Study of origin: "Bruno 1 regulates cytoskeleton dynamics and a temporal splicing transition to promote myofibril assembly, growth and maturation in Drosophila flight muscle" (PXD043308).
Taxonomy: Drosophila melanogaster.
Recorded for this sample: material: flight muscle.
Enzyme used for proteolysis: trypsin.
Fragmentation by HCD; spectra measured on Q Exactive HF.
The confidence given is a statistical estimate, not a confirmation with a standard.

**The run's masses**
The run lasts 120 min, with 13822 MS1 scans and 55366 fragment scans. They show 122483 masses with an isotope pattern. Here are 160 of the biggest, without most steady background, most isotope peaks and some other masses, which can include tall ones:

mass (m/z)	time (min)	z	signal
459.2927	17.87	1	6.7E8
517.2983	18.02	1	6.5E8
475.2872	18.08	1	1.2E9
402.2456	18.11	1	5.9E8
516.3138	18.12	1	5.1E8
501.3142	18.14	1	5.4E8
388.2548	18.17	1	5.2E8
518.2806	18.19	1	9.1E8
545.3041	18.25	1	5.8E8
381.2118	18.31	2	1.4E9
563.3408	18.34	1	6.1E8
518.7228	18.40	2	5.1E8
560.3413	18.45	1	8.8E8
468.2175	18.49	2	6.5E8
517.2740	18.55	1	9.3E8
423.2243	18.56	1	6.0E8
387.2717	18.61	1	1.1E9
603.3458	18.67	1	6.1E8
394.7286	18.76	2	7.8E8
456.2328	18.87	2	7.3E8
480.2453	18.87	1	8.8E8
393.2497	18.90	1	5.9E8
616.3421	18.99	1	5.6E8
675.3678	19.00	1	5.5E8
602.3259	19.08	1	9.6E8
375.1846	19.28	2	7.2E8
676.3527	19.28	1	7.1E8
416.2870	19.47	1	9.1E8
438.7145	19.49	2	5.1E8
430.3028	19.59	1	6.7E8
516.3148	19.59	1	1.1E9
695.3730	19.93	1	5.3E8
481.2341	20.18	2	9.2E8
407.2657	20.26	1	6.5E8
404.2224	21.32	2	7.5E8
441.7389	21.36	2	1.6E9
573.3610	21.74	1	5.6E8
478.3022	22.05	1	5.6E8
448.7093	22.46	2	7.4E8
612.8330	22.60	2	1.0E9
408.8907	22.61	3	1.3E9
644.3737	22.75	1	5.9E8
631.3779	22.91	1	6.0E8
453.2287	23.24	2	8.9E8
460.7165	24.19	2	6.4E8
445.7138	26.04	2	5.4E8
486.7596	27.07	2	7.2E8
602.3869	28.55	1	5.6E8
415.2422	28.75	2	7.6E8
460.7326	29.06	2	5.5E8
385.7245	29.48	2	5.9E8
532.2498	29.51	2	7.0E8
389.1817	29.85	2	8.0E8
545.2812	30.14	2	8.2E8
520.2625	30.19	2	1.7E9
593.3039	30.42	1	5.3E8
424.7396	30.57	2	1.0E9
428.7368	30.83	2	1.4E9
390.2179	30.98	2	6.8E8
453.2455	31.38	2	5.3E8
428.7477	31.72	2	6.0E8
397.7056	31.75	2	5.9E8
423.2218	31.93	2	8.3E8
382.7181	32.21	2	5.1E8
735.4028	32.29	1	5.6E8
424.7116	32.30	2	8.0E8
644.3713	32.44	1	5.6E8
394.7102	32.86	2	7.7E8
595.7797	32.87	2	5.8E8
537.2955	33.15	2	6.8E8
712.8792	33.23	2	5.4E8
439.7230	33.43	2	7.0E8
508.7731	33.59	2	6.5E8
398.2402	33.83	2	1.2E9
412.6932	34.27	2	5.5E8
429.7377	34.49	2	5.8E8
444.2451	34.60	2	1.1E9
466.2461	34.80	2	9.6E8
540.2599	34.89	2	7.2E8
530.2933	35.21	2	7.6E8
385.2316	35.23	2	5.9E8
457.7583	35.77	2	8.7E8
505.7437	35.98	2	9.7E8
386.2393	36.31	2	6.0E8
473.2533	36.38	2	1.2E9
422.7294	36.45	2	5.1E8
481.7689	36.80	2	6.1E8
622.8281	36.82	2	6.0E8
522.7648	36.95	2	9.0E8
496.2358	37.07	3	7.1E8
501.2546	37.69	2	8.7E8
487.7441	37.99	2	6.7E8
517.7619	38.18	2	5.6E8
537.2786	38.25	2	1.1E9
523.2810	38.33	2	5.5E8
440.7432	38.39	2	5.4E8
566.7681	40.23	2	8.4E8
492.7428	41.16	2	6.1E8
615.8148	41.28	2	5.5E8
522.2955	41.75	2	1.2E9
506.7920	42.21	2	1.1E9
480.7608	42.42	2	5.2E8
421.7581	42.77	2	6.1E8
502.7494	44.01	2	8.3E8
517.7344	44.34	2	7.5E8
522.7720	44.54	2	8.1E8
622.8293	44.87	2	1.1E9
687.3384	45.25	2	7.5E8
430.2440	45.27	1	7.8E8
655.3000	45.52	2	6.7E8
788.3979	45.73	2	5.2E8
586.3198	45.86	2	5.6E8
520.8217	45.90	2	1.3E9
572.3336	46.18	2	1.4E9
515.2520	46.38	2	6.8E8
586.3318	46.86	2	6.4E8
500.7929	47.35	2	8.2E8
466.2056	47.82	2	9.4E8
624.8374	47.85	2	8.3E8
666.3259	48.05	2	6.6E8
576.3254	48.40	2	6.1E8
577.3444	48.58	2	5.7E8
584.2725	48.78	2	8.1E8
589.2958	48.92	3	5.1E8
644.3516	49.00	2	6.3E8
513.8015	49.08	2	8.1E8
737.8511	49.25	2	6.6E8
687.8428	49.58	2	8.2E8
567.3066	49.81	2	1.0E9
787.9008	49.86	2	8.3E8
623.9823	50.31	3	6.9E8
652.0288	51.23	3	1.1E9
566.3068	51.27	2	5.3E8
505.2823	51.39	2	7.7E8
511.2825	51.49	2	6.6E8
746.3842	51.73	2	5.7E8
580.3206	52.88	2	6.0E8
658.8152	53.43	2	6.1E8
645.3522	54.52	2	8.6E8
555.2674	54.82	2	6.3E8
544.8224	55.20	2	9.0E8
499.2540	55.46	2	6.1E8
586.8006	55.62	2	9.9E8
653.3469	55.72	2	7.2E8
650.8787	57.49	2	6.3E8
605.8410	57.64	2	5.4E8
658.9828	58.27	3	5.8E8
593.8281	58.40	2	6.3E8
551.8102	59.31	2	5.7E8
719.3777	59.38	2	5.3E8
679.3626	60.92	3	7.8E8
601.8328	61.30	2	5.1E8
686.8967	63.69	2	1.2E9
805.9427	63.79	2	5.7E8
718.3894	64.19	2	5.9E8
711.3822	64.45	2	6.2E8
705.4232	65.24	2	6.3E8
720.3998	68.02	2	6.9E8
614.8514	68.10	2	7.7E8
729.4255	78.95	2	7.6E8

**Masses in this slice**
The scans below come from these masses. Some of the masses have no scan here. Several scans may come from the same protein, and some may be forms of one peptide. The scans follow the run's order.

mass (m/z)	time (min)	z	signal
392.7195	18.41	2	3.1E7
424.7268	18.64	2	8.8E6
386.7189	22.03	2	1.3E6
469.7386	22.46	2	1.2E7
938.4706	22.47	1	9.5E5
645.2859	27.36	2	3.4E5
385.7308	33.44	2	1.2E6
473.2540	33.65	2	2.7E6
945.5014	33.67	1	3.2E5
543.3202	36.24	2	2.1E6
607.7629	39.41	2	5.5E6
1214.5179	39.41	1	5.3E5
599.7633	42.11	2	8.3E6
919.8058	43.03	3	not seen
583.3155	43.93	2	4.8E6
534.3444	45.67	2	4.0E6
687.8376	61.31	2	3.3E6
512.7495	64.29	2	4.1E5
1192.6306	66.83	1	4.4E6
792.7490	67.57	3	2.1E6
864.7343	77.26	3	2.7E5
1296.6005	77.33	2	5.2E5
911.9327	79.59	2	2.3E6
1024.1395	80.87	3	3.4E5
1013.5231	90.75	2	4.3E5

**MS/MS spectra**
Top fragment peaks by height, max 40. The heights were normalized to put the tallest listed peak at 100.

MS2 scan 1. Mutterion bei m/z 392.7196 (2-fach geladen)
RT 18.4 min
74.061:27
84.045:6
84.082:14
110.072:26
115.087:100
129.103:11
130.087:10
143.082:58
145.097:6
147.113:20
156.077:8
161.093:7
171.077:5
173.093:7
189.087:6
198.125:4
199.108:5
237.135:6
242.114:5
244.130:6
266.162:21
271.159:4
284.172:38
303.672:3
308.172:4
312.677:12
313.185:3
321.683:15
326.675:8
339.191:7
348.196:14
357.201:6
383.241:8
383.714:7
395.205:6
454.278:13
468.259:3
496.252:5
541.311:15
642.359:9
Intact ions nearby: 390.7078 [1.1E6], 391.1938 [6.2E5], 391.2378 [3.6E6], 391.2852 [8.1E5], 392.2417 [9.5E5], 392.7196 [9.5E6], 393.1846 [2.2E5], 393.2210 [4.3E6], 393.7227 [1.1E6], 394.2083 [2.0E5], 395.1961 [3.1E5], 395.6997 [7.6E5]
Top hit: AATSAVHK - 99%
Assignments:
147.113 → y1
284.172 → y2
383.241 → y3
454.278 → y4
541.311 → y5
271.159 → y5^2
642.359 → y6
321.683 → y6^2
357.201 → y7^2
143.082 → b2
244.130 → b3
129.103 → y1-H2O
130.087 → y1-NH3
266.162 → y2-H2O
312.677 → y6-H2O^2
348.196 → y7-H2O^2
115.087 → a2
383.714 → precursor-H2O^2
145.097 → int. AT-CO
161.093 → int. TS-CO
171.077 → int. TS-H2O
173.093 → int. AT
189.087 → int. TS
237.135 → int. VH
308.172 → int. AVH
395.205 → int. SAVH
74.061 → imm(T)
84.082 → imm(K-NH3)
110.072 → imm(H)

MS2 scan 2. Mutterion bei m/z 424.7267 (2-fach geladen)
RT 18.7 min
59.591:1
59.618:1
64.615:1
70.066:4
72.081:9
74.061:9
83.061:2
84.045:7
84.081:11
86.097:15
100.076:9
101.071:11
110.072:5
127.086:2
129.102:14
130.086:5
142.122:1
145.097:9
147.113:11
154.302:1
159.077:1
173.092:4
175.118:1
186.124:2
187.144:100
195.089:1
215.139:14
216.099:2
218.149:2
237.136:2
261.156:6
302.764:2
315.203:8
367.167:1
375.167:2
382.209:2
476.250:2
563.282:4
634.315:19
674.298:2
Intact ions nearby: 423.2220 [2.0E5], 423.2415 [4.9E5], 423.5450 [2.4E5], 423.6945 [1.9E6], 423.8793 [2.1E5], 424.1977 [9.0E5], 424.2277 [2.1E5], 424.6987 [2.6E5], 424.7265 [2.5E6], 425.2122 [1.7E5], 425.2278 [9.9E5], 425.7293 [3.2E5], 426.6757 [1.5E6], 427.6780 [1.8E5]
Top hit: TIASSQNK - 99%
Assignments:
147.113 → y1
261.156 → y2
476.250 → y4
563.282 → y5
634.315 → y6
215.139 → b2
129.102 → y1-H2O
130.086 → y1-NH3
74.061 → a1
187.144 → a2
159.077 → int. AS
216.099 → int. SQ
84.045 → imm(Q-NH3)
84.081 → imm(K-NH3)
86.097 → imm(L/I)
101.071 → imm(Q)

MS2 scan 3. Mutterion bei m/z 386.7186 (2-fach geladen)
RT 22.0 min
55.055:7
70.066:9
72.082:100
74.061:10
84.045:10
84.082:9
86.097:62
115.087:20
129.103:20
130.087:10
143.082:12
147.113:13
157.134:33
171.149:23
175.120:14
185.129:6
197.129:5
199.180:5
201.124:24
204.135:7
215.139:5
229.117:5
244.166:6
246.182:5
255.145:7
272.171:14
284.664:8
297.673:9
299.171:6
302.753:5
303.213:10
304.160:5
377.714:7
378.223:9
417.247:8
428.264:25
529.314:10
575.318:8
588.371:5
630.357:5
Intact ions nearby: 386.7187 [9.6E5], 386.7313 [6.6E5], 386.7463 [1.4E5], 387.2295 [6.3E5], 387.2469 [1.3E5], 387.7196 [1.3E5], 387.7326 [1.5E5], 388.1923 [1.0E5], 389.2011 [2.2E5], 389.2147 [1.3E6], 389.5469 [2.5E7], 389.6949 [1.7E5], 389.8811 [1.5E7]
Top hit: AATTGVPR - 99%
Assignments:
175.120 → y1
272.171 → y2
428.264 → y4
529.314 → y5
630.357 → y6
143.082 → b2
255.145 → y2-NH3
115.087 → a2
377.714 → precursor-H2O^2
70.066 → imm(P)
72.082 → imm(V)
74.061 → imm(T)

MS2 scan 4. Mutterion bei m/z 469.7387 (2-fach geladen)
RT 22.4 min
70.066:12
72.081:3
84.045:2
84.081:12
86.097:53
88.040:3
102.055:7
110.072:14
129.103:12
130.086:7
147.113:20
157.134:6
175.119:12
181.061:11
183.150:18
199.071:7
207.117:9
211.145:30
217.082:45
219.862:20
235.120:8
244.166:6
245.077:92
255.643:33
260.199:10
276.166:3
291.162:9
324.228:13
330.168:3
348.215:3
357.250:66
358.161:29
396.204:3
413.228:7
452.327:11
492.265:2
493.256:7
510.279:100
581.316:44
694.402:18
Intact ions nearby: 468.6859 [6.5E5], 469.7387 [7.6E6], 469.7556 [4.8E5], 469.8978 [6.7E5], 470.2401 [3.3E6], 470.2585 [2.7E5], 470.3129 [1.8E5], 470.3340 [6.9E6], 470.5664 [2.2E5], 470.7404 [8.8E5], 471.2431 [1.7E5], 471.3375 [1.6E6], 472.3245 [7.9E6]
Top hit: DELAPHTR - 99%
Assignments:
175.119 → y1
276.166 → y2
413.228 → y3
510.279 → y4
255.643 → y4^2
581.316 → y5
291.162 → y5^2
694.402 → y6
245.077 → b2
358.161 → b3
396.204 → y3-NH3
492.265 → y4-H2O
493.256 → y4-NH3
88.040 → a1
217.082 → a2
330.168 → a3
235.120 → int. PH
70.066 → imm(P)
84.045 → imm(E-H2O)
86.097 → imm(L/I)
102.055 → imm(E)
110.072 → imm(H)

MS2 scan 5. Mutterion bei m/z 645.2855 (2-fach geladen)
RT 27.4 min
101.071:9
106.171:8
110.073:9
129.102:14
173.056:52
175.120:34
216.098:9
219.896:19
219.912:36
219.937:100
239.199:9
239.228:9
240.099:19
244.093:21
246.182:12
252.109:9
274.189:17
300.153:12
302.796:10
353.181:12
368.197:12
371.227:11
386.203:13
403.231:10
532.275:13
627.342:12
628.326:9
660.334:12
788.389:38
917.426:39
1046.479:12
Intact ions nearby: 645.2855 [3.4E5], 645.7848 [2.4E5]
Top hit: DGAEEQQEEVR - 99%
Assignments:
175.120 → y1
274.189 → y2
403.231 → y3
532.275 → y4
660.334 → y5
788.389 → y6
917.426 → y7
1046.479 → y8
173.056 → b2
244.093 → b3
386.203 → y3-NH3
216.098 → a3
101.071 → imm(Q)

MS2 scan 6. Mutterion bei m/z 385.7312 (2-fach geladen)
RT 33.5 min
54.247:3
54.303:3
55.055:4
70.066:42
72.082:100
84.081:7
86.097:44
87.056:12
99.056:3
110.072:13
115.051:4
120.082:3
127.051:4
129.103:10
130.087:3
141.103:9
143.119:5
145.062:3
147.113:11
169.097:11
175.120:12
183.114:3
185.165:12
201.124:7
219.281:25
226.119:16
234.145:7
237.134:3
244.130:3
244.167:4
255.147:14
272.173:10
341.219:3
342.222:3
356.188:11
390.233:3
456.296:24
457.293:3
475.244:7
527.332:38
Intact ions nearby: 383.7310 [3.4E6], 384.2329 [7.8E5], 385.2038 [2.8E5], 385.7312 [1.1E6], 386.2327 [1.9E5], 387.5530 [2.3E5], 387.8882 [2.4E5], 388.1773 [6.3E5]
Top hit: GSVAALPR - 75% / something unlisted - 25%
Assignments:
175.120 → y1
272.173 → y2
456.296 → y4
527.332 → y5
145.062 → b2
244.130 → b3
255.147 → y2-NH3
127.051 → b2-H2O
226.119 → b3-H2O
70.066 → imm(P)
72.082 → imm(V)
86.097 → imm(L/I)

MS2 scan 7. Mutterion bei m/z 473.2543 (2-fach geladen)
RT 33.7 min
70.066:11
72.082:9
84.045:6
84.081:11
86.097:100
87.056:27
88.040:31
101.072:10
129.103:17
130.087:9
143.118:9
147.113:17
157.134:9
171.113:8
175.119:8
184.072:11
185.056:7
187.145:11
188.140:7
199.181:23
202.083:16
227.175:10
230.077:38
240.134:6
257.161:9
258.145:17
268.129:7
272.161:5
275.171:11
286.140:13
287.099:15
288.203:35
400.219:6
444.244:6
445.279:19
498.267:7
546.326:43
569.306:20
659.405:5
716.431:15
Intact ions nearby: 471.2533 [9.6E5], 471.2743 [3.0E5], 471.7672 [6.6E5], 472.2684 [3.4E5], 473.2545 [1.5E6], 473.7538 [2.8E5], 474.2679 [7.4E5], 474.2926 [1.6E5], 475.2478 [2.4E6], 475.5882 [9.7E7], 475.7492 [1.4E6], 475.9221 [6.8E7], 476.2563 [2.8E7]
Top hit: NDGITGLQK - 99%
Assignments:
147.113 → y1
275.171 → y2
445.279 → y4
546.326 → y5
659.405 → y6
716.431 → y7
230.077 → b2
287.099 → b3
129.103 → y1-H2O
130.087 → y1-NH3
257.161 → y2-H2O
258.145 → y2-NH3
87.056 → a1
202.083 → a2
143.118 → int. GI-CO
171.113 → int. GI
272.161 → int. GIT
286.140 → int. DGI
400.219 → int. TGLQ
84.045 → imm(Q-NH3)
84.081 → imm(K-NH3)
86.097 → imm(L/I)
88.040 → imm(D)
101.072 → imm(Q)

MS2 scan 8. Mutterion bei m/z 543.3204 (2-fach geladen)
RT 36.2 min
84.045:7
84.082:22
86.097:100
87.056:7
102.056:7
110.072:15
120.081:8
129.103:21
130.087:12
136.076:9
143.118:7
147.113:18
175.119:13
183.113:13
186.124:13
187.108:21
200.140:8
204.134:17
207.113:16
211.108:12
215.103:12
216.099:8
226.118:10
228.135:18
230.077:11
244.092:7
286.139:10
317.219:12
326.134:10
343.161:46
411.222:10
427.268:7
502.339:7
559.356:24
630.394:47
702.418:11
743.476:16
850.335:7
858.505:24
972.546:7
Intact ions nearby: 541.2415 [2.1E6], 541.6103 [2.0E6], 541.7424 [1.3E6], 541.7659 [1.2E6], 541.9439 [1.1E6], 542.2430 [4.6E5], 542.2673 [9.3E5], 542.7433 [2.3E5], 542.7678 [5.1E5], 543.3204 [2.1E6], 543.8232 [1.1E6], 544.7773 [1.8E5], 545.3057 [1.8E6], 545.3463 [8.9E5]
Top hit: LNDLAGK[Carbamidomethyl]LGK - 90%
Assignments:
147.113 → y1
204.134 → y2
317.219 → y3
502.339 → y4
559.356 → y5
630.394 → y6
743.476 → y7
858.505 → y8
972.546 → y9
228.135 → b2
343.161 → b3
129.103 → y1-H2O
130.087 → y1-NH3
186.124 → y2-H2O
187.108 → y2-NH3
211.108 → b2-NH3
326.134 → b3-NH3
200.140 → a2
230.077 → int. ND
427.268 → int. LAGK[Carbamidomethyl]
84.082 → imm(K-NH3)
86.097 → imm(L/I)
87.056 → imm(N)

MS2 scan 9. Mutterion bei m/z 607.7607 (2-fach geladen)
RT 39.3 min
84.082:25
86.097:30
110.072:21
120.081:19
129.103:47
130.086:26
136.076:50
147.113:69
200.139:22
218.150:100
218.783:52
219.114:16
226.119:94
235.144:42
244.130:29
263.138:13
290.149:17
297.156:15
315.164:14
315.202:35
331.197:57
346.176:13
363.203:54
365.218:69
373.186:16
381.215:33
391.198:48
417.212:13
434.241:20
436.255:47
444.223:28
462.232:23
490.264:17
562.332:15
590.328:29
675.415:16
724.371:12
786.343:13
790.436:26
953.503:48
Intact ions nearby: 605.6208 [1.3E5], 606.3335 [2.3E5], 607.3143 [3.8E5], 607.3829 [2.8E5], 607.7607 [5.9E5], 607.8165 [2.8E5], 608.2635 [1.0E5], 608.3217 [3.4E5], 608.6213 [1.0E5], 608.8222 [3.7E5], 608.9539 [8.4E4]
Top hit: ESNC[Carbamidomethyl]FM[Oxidation]VPSK - 90%
Assignments:
147.113 → y1
331.197 → y3
724.371 → y6
129.103 → y1-H2O
130.086 → y1-NH3
84.082 → imm(K-NH3)
120.081 → imm(F)

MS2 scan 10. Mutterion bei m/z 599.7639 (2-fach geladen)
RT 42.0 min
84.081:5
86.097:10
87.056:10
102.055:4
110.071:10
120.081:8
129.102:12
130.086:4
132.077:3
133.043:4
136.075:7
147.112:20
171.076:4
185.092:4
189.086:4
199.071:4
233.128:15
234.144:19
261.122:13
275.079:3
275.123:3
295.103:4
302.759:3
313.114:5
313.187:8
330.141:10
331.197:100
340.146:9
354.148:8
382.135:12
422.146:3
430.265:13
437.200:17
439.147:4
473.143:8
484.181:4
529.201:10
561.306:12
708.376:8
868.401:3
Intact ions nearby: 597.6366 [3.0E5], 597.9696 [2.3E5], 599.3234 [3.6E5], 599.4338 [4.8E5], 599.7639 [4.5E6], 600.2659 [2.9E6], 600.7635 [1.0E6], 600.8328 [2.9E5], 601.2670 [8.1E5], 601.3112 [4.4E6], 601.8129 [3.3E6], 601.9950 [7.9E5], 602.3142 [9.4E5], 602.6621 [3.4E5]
Against scan 9, the neutral mass is about 15.99 Da lighter. Recurring here: scan 9's y1 and y3. Shifted by that mass: that scan's y6 to 708.376.
Top hit: ESNC[Carbamidomethyl]FMVPSK - 99%
Assignments:
147.112 → y1
234.144 → y2
331.197 → y3
430.265 → y4
561.306 → y5
708.376 → y6
868.401 → y7
129.102 → y1-H2O
130.086 → y1-NH3
313.187 → y3-H2O
199.071 → b2-H2O
313.114 → b3-H2O
473.143 → b4-H2O
102.055 → a1
189.086 → a2
185.092 → int. PS
275.079 → int. NC[Carbamidomethyl]
422.146 → int. NC[Carbamidomethyl]F
439.147 → int. C[Carbamidomethyl]FM
84.081 → imm(K-NH3)
87.056 → imm(N)
120.081 → imm(F)
133.043 → imm(C(cam))

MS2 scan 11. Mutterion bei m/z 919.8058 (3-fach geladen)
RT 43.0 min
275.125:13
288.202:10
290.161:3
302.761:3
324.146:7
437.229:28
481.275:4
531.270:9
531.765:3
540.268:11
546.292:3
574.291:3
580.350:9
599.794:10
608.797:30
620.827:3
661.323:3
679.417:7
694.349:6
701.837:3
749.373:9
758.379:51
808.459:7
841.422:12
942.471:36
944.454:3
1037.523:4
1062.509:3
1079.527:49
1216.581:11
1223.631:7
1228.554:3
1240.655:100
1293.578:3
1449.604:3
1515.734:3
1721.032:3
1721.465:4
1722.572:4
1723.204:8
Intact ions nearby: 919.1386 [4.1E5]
Top hit: not identified

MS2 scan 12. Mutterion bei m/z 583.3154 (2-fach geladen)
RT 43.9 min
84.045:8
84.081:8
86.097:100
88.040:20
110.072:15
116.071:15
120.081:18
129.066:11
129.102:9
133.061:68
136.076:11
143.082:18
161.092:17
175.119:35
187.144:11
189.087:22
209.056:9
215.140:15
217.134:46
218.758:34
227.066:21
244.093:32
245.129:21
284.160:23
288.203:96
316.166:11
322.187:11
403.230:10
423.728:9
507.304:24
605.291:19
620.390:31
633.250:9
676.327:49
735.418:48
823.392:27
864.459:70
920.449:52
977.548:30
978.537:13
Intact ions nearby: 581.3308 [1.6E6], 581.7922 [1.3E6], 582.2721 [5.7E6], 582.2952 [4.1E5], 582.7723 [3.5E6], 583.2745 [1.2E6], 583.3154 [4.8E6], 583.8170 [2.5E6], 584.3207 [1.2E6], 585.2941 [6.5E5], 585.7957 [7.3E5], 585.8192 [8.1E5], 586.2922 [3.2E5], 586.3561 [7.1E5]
Top hit: STIEDIK[Carbamidomethyl]FR - 90%
Assignments:
175.119 → y1
322.187 → y2
507.304 → y3
620.390 → y4
735.418 → y5
864.459 → y6
977.548 → y7
189.087 → b2
423.728 → y6-H2O^2
284.160 → b3-H2O
161.092 → a2
187.144 → int. TI-CO
215.140 → int. TI
84.045 → imm(E-H2O)
86.097 → imm(L/I)
88.040 → imm(D)
120.081 → imm(F)

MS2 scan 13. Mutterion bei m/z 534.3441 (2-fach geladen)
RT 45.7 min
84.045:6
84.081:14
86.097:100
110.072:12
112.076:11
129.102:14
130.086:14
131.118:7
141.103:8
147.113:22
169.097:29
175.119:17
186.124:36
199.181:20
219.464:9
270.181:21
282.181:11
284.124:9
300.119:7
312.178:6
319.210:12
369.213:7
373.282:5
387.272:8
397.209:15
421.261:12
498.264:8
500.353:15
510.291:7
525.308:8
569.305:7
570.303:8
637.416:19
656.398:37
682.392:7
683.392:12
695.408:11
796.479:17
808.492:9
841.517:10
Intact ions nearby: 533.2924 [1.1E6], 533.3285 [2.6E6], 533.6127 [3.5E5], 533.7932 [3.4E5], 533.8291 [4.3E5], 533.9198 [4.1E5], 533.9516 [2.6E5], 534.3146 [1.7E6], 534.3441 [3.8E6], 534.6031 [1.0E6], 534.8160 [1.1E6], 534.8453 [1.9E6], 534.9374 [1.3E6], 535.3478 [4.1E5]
Top hit: LLK[Carbamidomethyl]PADIIK - 90%
Assignments:
147.113 → y1
373.282 → y3
656.398 → y6
841.517 → y7
421.261 → y7^2
695.408 → b6
808.492 → b7
129.102 → y1-H2O
130.086 → y1-NH3
282.181 → b5-NH3^2
199.181 → a2
141.103 → int. PA-CO
169.097 → int. PA
284.124 → int. PAD
397.209 → int. PADI
510.291 → int. PADII
84.081 → imm(K-NH3)
86.097 → imm(L/I)

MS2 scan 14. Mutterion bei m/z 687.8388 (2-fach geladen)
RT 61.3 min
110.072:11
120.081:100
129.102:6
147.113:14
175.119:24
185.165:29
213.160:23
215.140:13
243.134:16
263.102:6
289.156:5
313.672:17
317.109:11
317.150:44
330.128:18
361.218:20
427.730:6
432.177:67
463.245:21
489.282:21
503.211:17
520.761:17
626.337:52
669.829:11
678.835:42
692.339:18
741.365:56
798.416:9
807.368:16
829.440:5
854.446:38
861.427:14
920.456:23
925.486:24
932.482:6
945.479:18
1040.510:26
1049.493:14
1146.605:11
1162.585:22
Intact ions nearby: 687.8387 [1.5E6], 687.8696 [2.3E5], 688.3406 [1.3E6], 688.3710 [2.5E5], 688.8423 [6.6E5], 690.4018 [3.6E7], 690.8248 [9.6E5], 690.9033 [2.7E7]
Top hit: SDNLFNQYFVK - 90%
Assignments:
147.113 → y1
798.416 → y6
945.479 → y7
317.109 → b3
129.102 → y1-H2O
678.835 → precursor-H2O^2
120.081 → imm(F)

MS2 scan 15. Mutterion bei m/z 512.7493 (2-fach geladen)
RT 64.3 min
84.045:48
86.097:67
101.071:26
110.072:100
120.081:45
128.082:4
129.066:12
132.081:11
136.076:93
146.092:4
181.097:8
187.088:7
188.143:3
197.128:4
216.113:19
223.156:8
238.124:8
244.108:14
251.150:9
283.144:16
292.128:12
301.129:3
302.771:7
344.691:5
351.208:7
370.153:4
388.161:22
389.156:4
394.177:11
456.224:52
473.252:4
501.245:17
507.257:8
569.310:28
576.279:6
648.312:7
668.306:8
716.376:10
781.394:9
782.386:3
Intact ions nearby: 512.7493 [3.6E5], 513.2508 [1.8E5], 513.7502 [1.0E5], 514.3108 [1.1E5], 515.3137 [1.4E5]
Top hit: GWLDC[Carbamidomethyl]FVK - 90%
Assignments:
668.306 → y5
781.394 → y6
244.108 → b2
216.113 → a2
86.097 → imm(L/I)
120.081 → imm(F)

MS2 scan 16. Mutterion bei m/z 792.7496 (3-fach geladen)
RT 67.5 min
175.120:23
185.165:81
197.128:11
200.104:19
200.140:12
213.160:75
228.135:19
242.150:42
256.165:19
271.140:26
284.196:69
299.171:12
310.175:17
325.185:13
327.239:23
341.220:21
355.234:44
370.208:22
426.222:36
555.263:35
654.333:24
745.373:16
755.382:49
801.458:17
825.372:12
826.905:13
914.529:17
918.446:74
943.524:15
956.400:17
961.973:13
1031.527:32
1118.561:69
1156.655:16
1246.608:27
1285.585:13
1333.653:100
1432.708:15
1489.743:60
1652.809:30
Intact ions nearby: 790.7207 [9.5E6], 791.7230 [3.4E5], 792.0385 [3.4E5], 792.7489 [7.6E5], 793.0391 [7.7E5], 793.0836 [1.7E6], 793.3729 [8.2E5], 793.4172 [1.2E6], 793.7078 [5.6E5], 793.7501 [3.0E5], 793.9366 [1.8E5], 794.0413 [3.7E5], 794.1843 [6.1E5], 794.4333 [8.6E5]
Top hit: VLAAVGAAAYGVSQSLYTVEGGHR - 99%
Assignments:
175.120 → y1
426.222 → y4
555.263 → y5
654.333 → y6
755.382 → y7
918.446 → y8
1031.527 → y9
1118.561 → y10
1246.608 → y11
1333.653 → y12
1432.708 → y13
1489.743 → y14
745.373 → y14^2
1652.809 → y15
826.905 → y15^2
961.973 → y19^2
213.160 → b2
284.196 → b3
355.234 → b4
185.165 → a2
327.239 → a4
200.104 → int. GAA
228.135 → int. AVG
242.150 → int. AAV
256.165 → int. LAA
271.140 → int. GAAA
299.171 → int. AAVG

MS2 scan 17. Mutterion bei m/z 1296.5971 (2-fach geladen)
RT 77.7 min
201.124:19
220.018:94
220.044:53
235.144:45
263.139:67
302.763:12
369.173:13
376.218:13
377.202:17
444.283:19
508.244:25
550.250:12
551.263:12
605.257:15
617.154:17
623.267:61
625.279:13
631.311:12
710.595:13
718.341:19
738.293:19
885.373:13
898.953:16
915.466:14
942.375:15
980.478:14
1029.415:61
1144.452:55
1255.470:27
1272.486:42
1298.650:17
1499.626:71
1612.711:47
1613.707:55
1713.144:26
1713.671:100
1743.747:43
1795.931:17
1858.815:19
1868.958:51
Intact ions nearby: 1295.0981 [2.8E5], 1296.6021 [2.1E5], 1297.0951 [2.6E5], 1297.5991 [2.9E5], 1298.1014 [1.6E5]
Top hit: VYLSADSLMLNIQDSGFDDMTEK - 99%
Assignments:
377.202 → y3
508.244 → y4
623.267 → y5
738.293 → y6
885.373 → y7
942.375 → y8
1029.415 → y9
1144.452 → y10
1272.486 → y11
1499.626 → y13
1612.711 → y14
1743.747 → y15
263.139 → b2
376.218 → b3
980.478 → b9
605.257 → y5-H2O
1255.470 → y11-NH3
631.311 → b6-H2O
718.341 → b7-H2O
235.144 → a2
201.124 → int. LS
1613.707 → y14 13C

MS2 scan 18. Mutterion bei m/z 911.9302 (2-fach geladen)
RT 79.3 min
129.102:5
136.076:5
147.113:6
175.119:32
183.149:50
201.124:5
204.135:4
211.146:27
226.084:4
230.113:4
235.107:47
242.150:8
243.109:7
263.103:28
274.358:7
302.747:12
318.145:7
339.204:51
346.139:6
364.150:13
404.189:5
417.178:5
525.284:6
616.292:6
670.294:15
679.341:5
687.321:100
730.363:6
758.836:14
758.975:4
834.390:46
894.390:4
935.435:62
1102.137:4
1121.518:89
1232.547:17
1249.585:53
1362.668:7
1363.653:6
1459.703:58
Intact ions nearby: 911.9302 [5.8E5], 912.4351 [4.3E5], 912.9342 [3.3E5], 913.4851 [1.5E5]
Top hit: DFTPIQWTFPWNDR - 99%
Assignments:
175.119 → y1
404.189 → y3
687.321 → y5
834.390 → y6
935.435 → y7
1121.518 → y8
1249.585 → y9
1362.668 → y10
1459.703 → y11
730.363 → y11^2
263.103 → b2
364.150 → b3
670.294 → y5-NH3
1232.547 → y9-NH3
616.292 → y9-H2O^2
346.139 → b3-H2O
235.107 → a2
183.149 → int. PI-CO
211.146 → int. PI
242.150 → int. IQ
339.204 → int. PIQ
525.284 → int. PIQW

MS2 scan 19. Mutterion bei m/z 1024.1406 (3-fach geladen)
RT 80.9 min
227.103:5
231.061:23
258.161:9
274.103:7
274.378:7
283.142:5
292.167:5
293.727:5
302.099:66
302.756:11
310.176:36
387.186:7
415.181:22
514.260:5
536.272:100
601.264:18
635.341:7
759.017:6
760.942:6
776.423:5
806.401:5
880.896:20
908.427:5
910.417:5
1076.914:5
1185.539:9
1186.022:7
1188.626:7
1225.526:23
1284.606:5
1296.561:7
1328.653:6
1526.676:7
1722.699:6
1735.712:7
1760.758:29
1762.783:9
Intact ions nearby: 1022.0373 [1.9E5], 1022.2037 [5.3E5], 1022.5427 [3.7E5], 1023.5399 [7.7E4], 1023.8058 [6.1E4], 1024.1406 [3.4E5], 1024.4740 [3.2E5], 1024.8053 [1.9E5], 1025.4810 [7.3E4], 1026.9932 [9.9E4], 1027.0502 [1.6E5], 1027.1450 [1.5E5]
Top hit: DDAIWVVEFYAPWC[Carbamidomethyl]GHC[Carbamidomethyl]QSLVPEYK selected as M+1 - 90%
Assignments:
310.176 → y2
536.272 → y4
635.341 → y5
880.896 → y14^2
1185.539 → y19^2
231.061 → b2
302.099 → b3
415.181 → b4
601.264 → b5
292.167 → y2-H2O
274.103 → a3
387.186 → a4
227.103 → int. PE

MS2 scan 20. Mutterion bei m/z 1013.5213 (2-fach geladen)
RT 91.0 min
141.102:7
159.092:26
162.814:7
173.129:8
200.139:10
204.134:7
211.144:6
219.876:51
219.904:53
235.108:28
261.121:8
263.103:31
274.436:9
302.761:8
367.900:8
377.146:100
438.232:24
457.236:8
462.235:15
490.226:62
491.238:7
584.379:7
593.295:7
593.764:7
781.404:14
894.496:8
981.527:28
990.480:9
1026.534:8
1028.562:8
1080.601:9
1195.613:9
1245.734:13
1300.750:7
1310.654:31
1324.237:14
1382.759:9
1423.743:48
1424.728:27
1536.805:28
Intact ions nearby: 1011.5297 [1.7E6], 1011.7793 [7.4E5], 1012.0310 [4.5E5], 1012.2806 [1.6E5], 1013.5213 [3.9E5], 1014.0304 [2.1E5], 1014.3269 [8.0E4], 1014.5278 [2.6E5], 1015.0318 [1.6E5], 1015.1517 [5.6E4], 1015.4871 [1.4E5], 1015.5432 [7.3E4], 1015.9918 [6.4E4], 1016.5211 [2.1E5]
Top hit: DFNIILDDVSLTELSFGK - 99%
Assignments:
204.134 → y2
438.232 → y4
781.404 → y7
894.496 → y8
981.527 → y9
1080.601 → y10
1195.613 → y11
1310.654 → y12
1423.743 → y13
1536.805 → y14
263.103 → b2
377.146 → b3
490.226 → b4
235.108 → a2
462.235 → a4

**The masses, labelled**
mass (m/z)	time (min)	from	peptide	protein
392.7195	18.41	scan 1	AATSAVHK	FI06453p (A1ZAI8)
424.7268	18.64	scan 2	TIASSQNK	Phb2
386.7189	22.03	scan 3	AATTGVPR	Fitm2
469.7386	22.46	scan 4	DELAPHTR	FI06453p (A1ZAI8)
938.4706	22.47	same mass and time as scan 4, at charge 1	DELAPHTR	FI06453p (A1ZAI8)
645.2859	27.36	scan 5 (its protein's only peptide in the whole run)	DGAEEQQEEVR	scrib (rests on one peptide)
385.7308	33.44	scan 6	GSVAALPR (uncertain)	RE38146p (Q7JZE8), if the peptide is right
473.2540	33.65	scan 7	NDGITGLQK	RE38146p (Q7JZE8)
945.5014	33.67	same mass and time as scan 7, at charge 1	NDGITGLQK	RE38146p (Q7JZE8)
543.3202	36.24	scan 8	LNDLAGK[Carbamidomethyl]LGK	Phb2
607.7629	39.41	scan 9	ESNC[Carbamidomethyl]FM[Oxidation]VPSK	FI06453p (A1ZAI8)
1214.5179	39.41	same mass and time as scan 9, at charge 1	ESNC[Carbamidomethyl]FM[Oxidation]VPSK	FI06453p (A1ZAI8)
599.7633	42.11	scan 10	ESNC[Carbamidomethyl]FMVPSK	FI06453p (A1ZAI8)
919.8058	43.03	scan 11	unlabelled	-
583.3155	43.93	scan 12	STIEDIK[Carbamidomethyl]FR	Acyl carrier protein (A0A1B2AKC6)
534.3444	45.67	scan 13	LLK[Carbamidomethyl]PADIIK	Acyl carrier protein (A0A1B2AKC6)
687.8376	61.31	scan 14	SDNLFNQYFVK	Fitm2
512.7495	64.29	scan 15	GWLDC[Carbamidomethyl]FVK	RE38146p (Q7JZE8)
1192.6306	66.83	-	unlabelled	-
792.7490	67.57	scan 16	VLAAVGAAAYGVSQSLYTVEGGHR	Phb2
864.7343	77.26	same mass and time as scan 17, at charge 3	VYLSADSLMLNIQDSGFDDMTEK	Phb2
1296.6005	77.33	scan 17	VYLSADSLMLNIQDSGFDDMTEK	Phb2
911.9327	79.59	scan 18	DFTPIQWTFPWNDR	FI06453p (A1ZAI8)
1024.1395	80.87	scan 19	DDAIWVVEFYAPWC[Carbamidomethyl]GHC[Carbamidomethyl]QSLVPEYK selected as M+1	CaBP1
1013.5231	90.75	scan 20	DFNIILDDVSLTELSFGK	Phb2

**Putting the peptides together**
- Scans 1, 4, 9, 10 and 18: 4 peptides of FI06453p (CT35755, A1ZAI8). These scans cover residues 137-150, 157-166, 176-183 and 185-192 of its 222 residues.
- Scans 2, 8, 16, 17 and 20: 5 peptides of Prohibitin (Phb2, A8DYI6). These scans cover residues 6-15, 27-50, 175-192 and 264-294 of its 338 residues.
- Scans 3 and 14: 2 peptides of Acyl-coenzyme A diphosphatase FITM2 (Fitm2, Q9VRJ2). These scans cover residues 103-113 and 372-379 of its 423 residues.
- Scans 7 and 15: 2 peptides of RE38146p (Dmel\CG8323, Q7JZE8). These scans cover residues 59-67 and 251-258 of its 303 residues. Scan 6 may belong here too.
- Scans 12 and 13: 2 peptides of Acyl carrier protein (A0A1B2AKC6). These scans cover residues 61-69 and 125-133 of its 143 residues.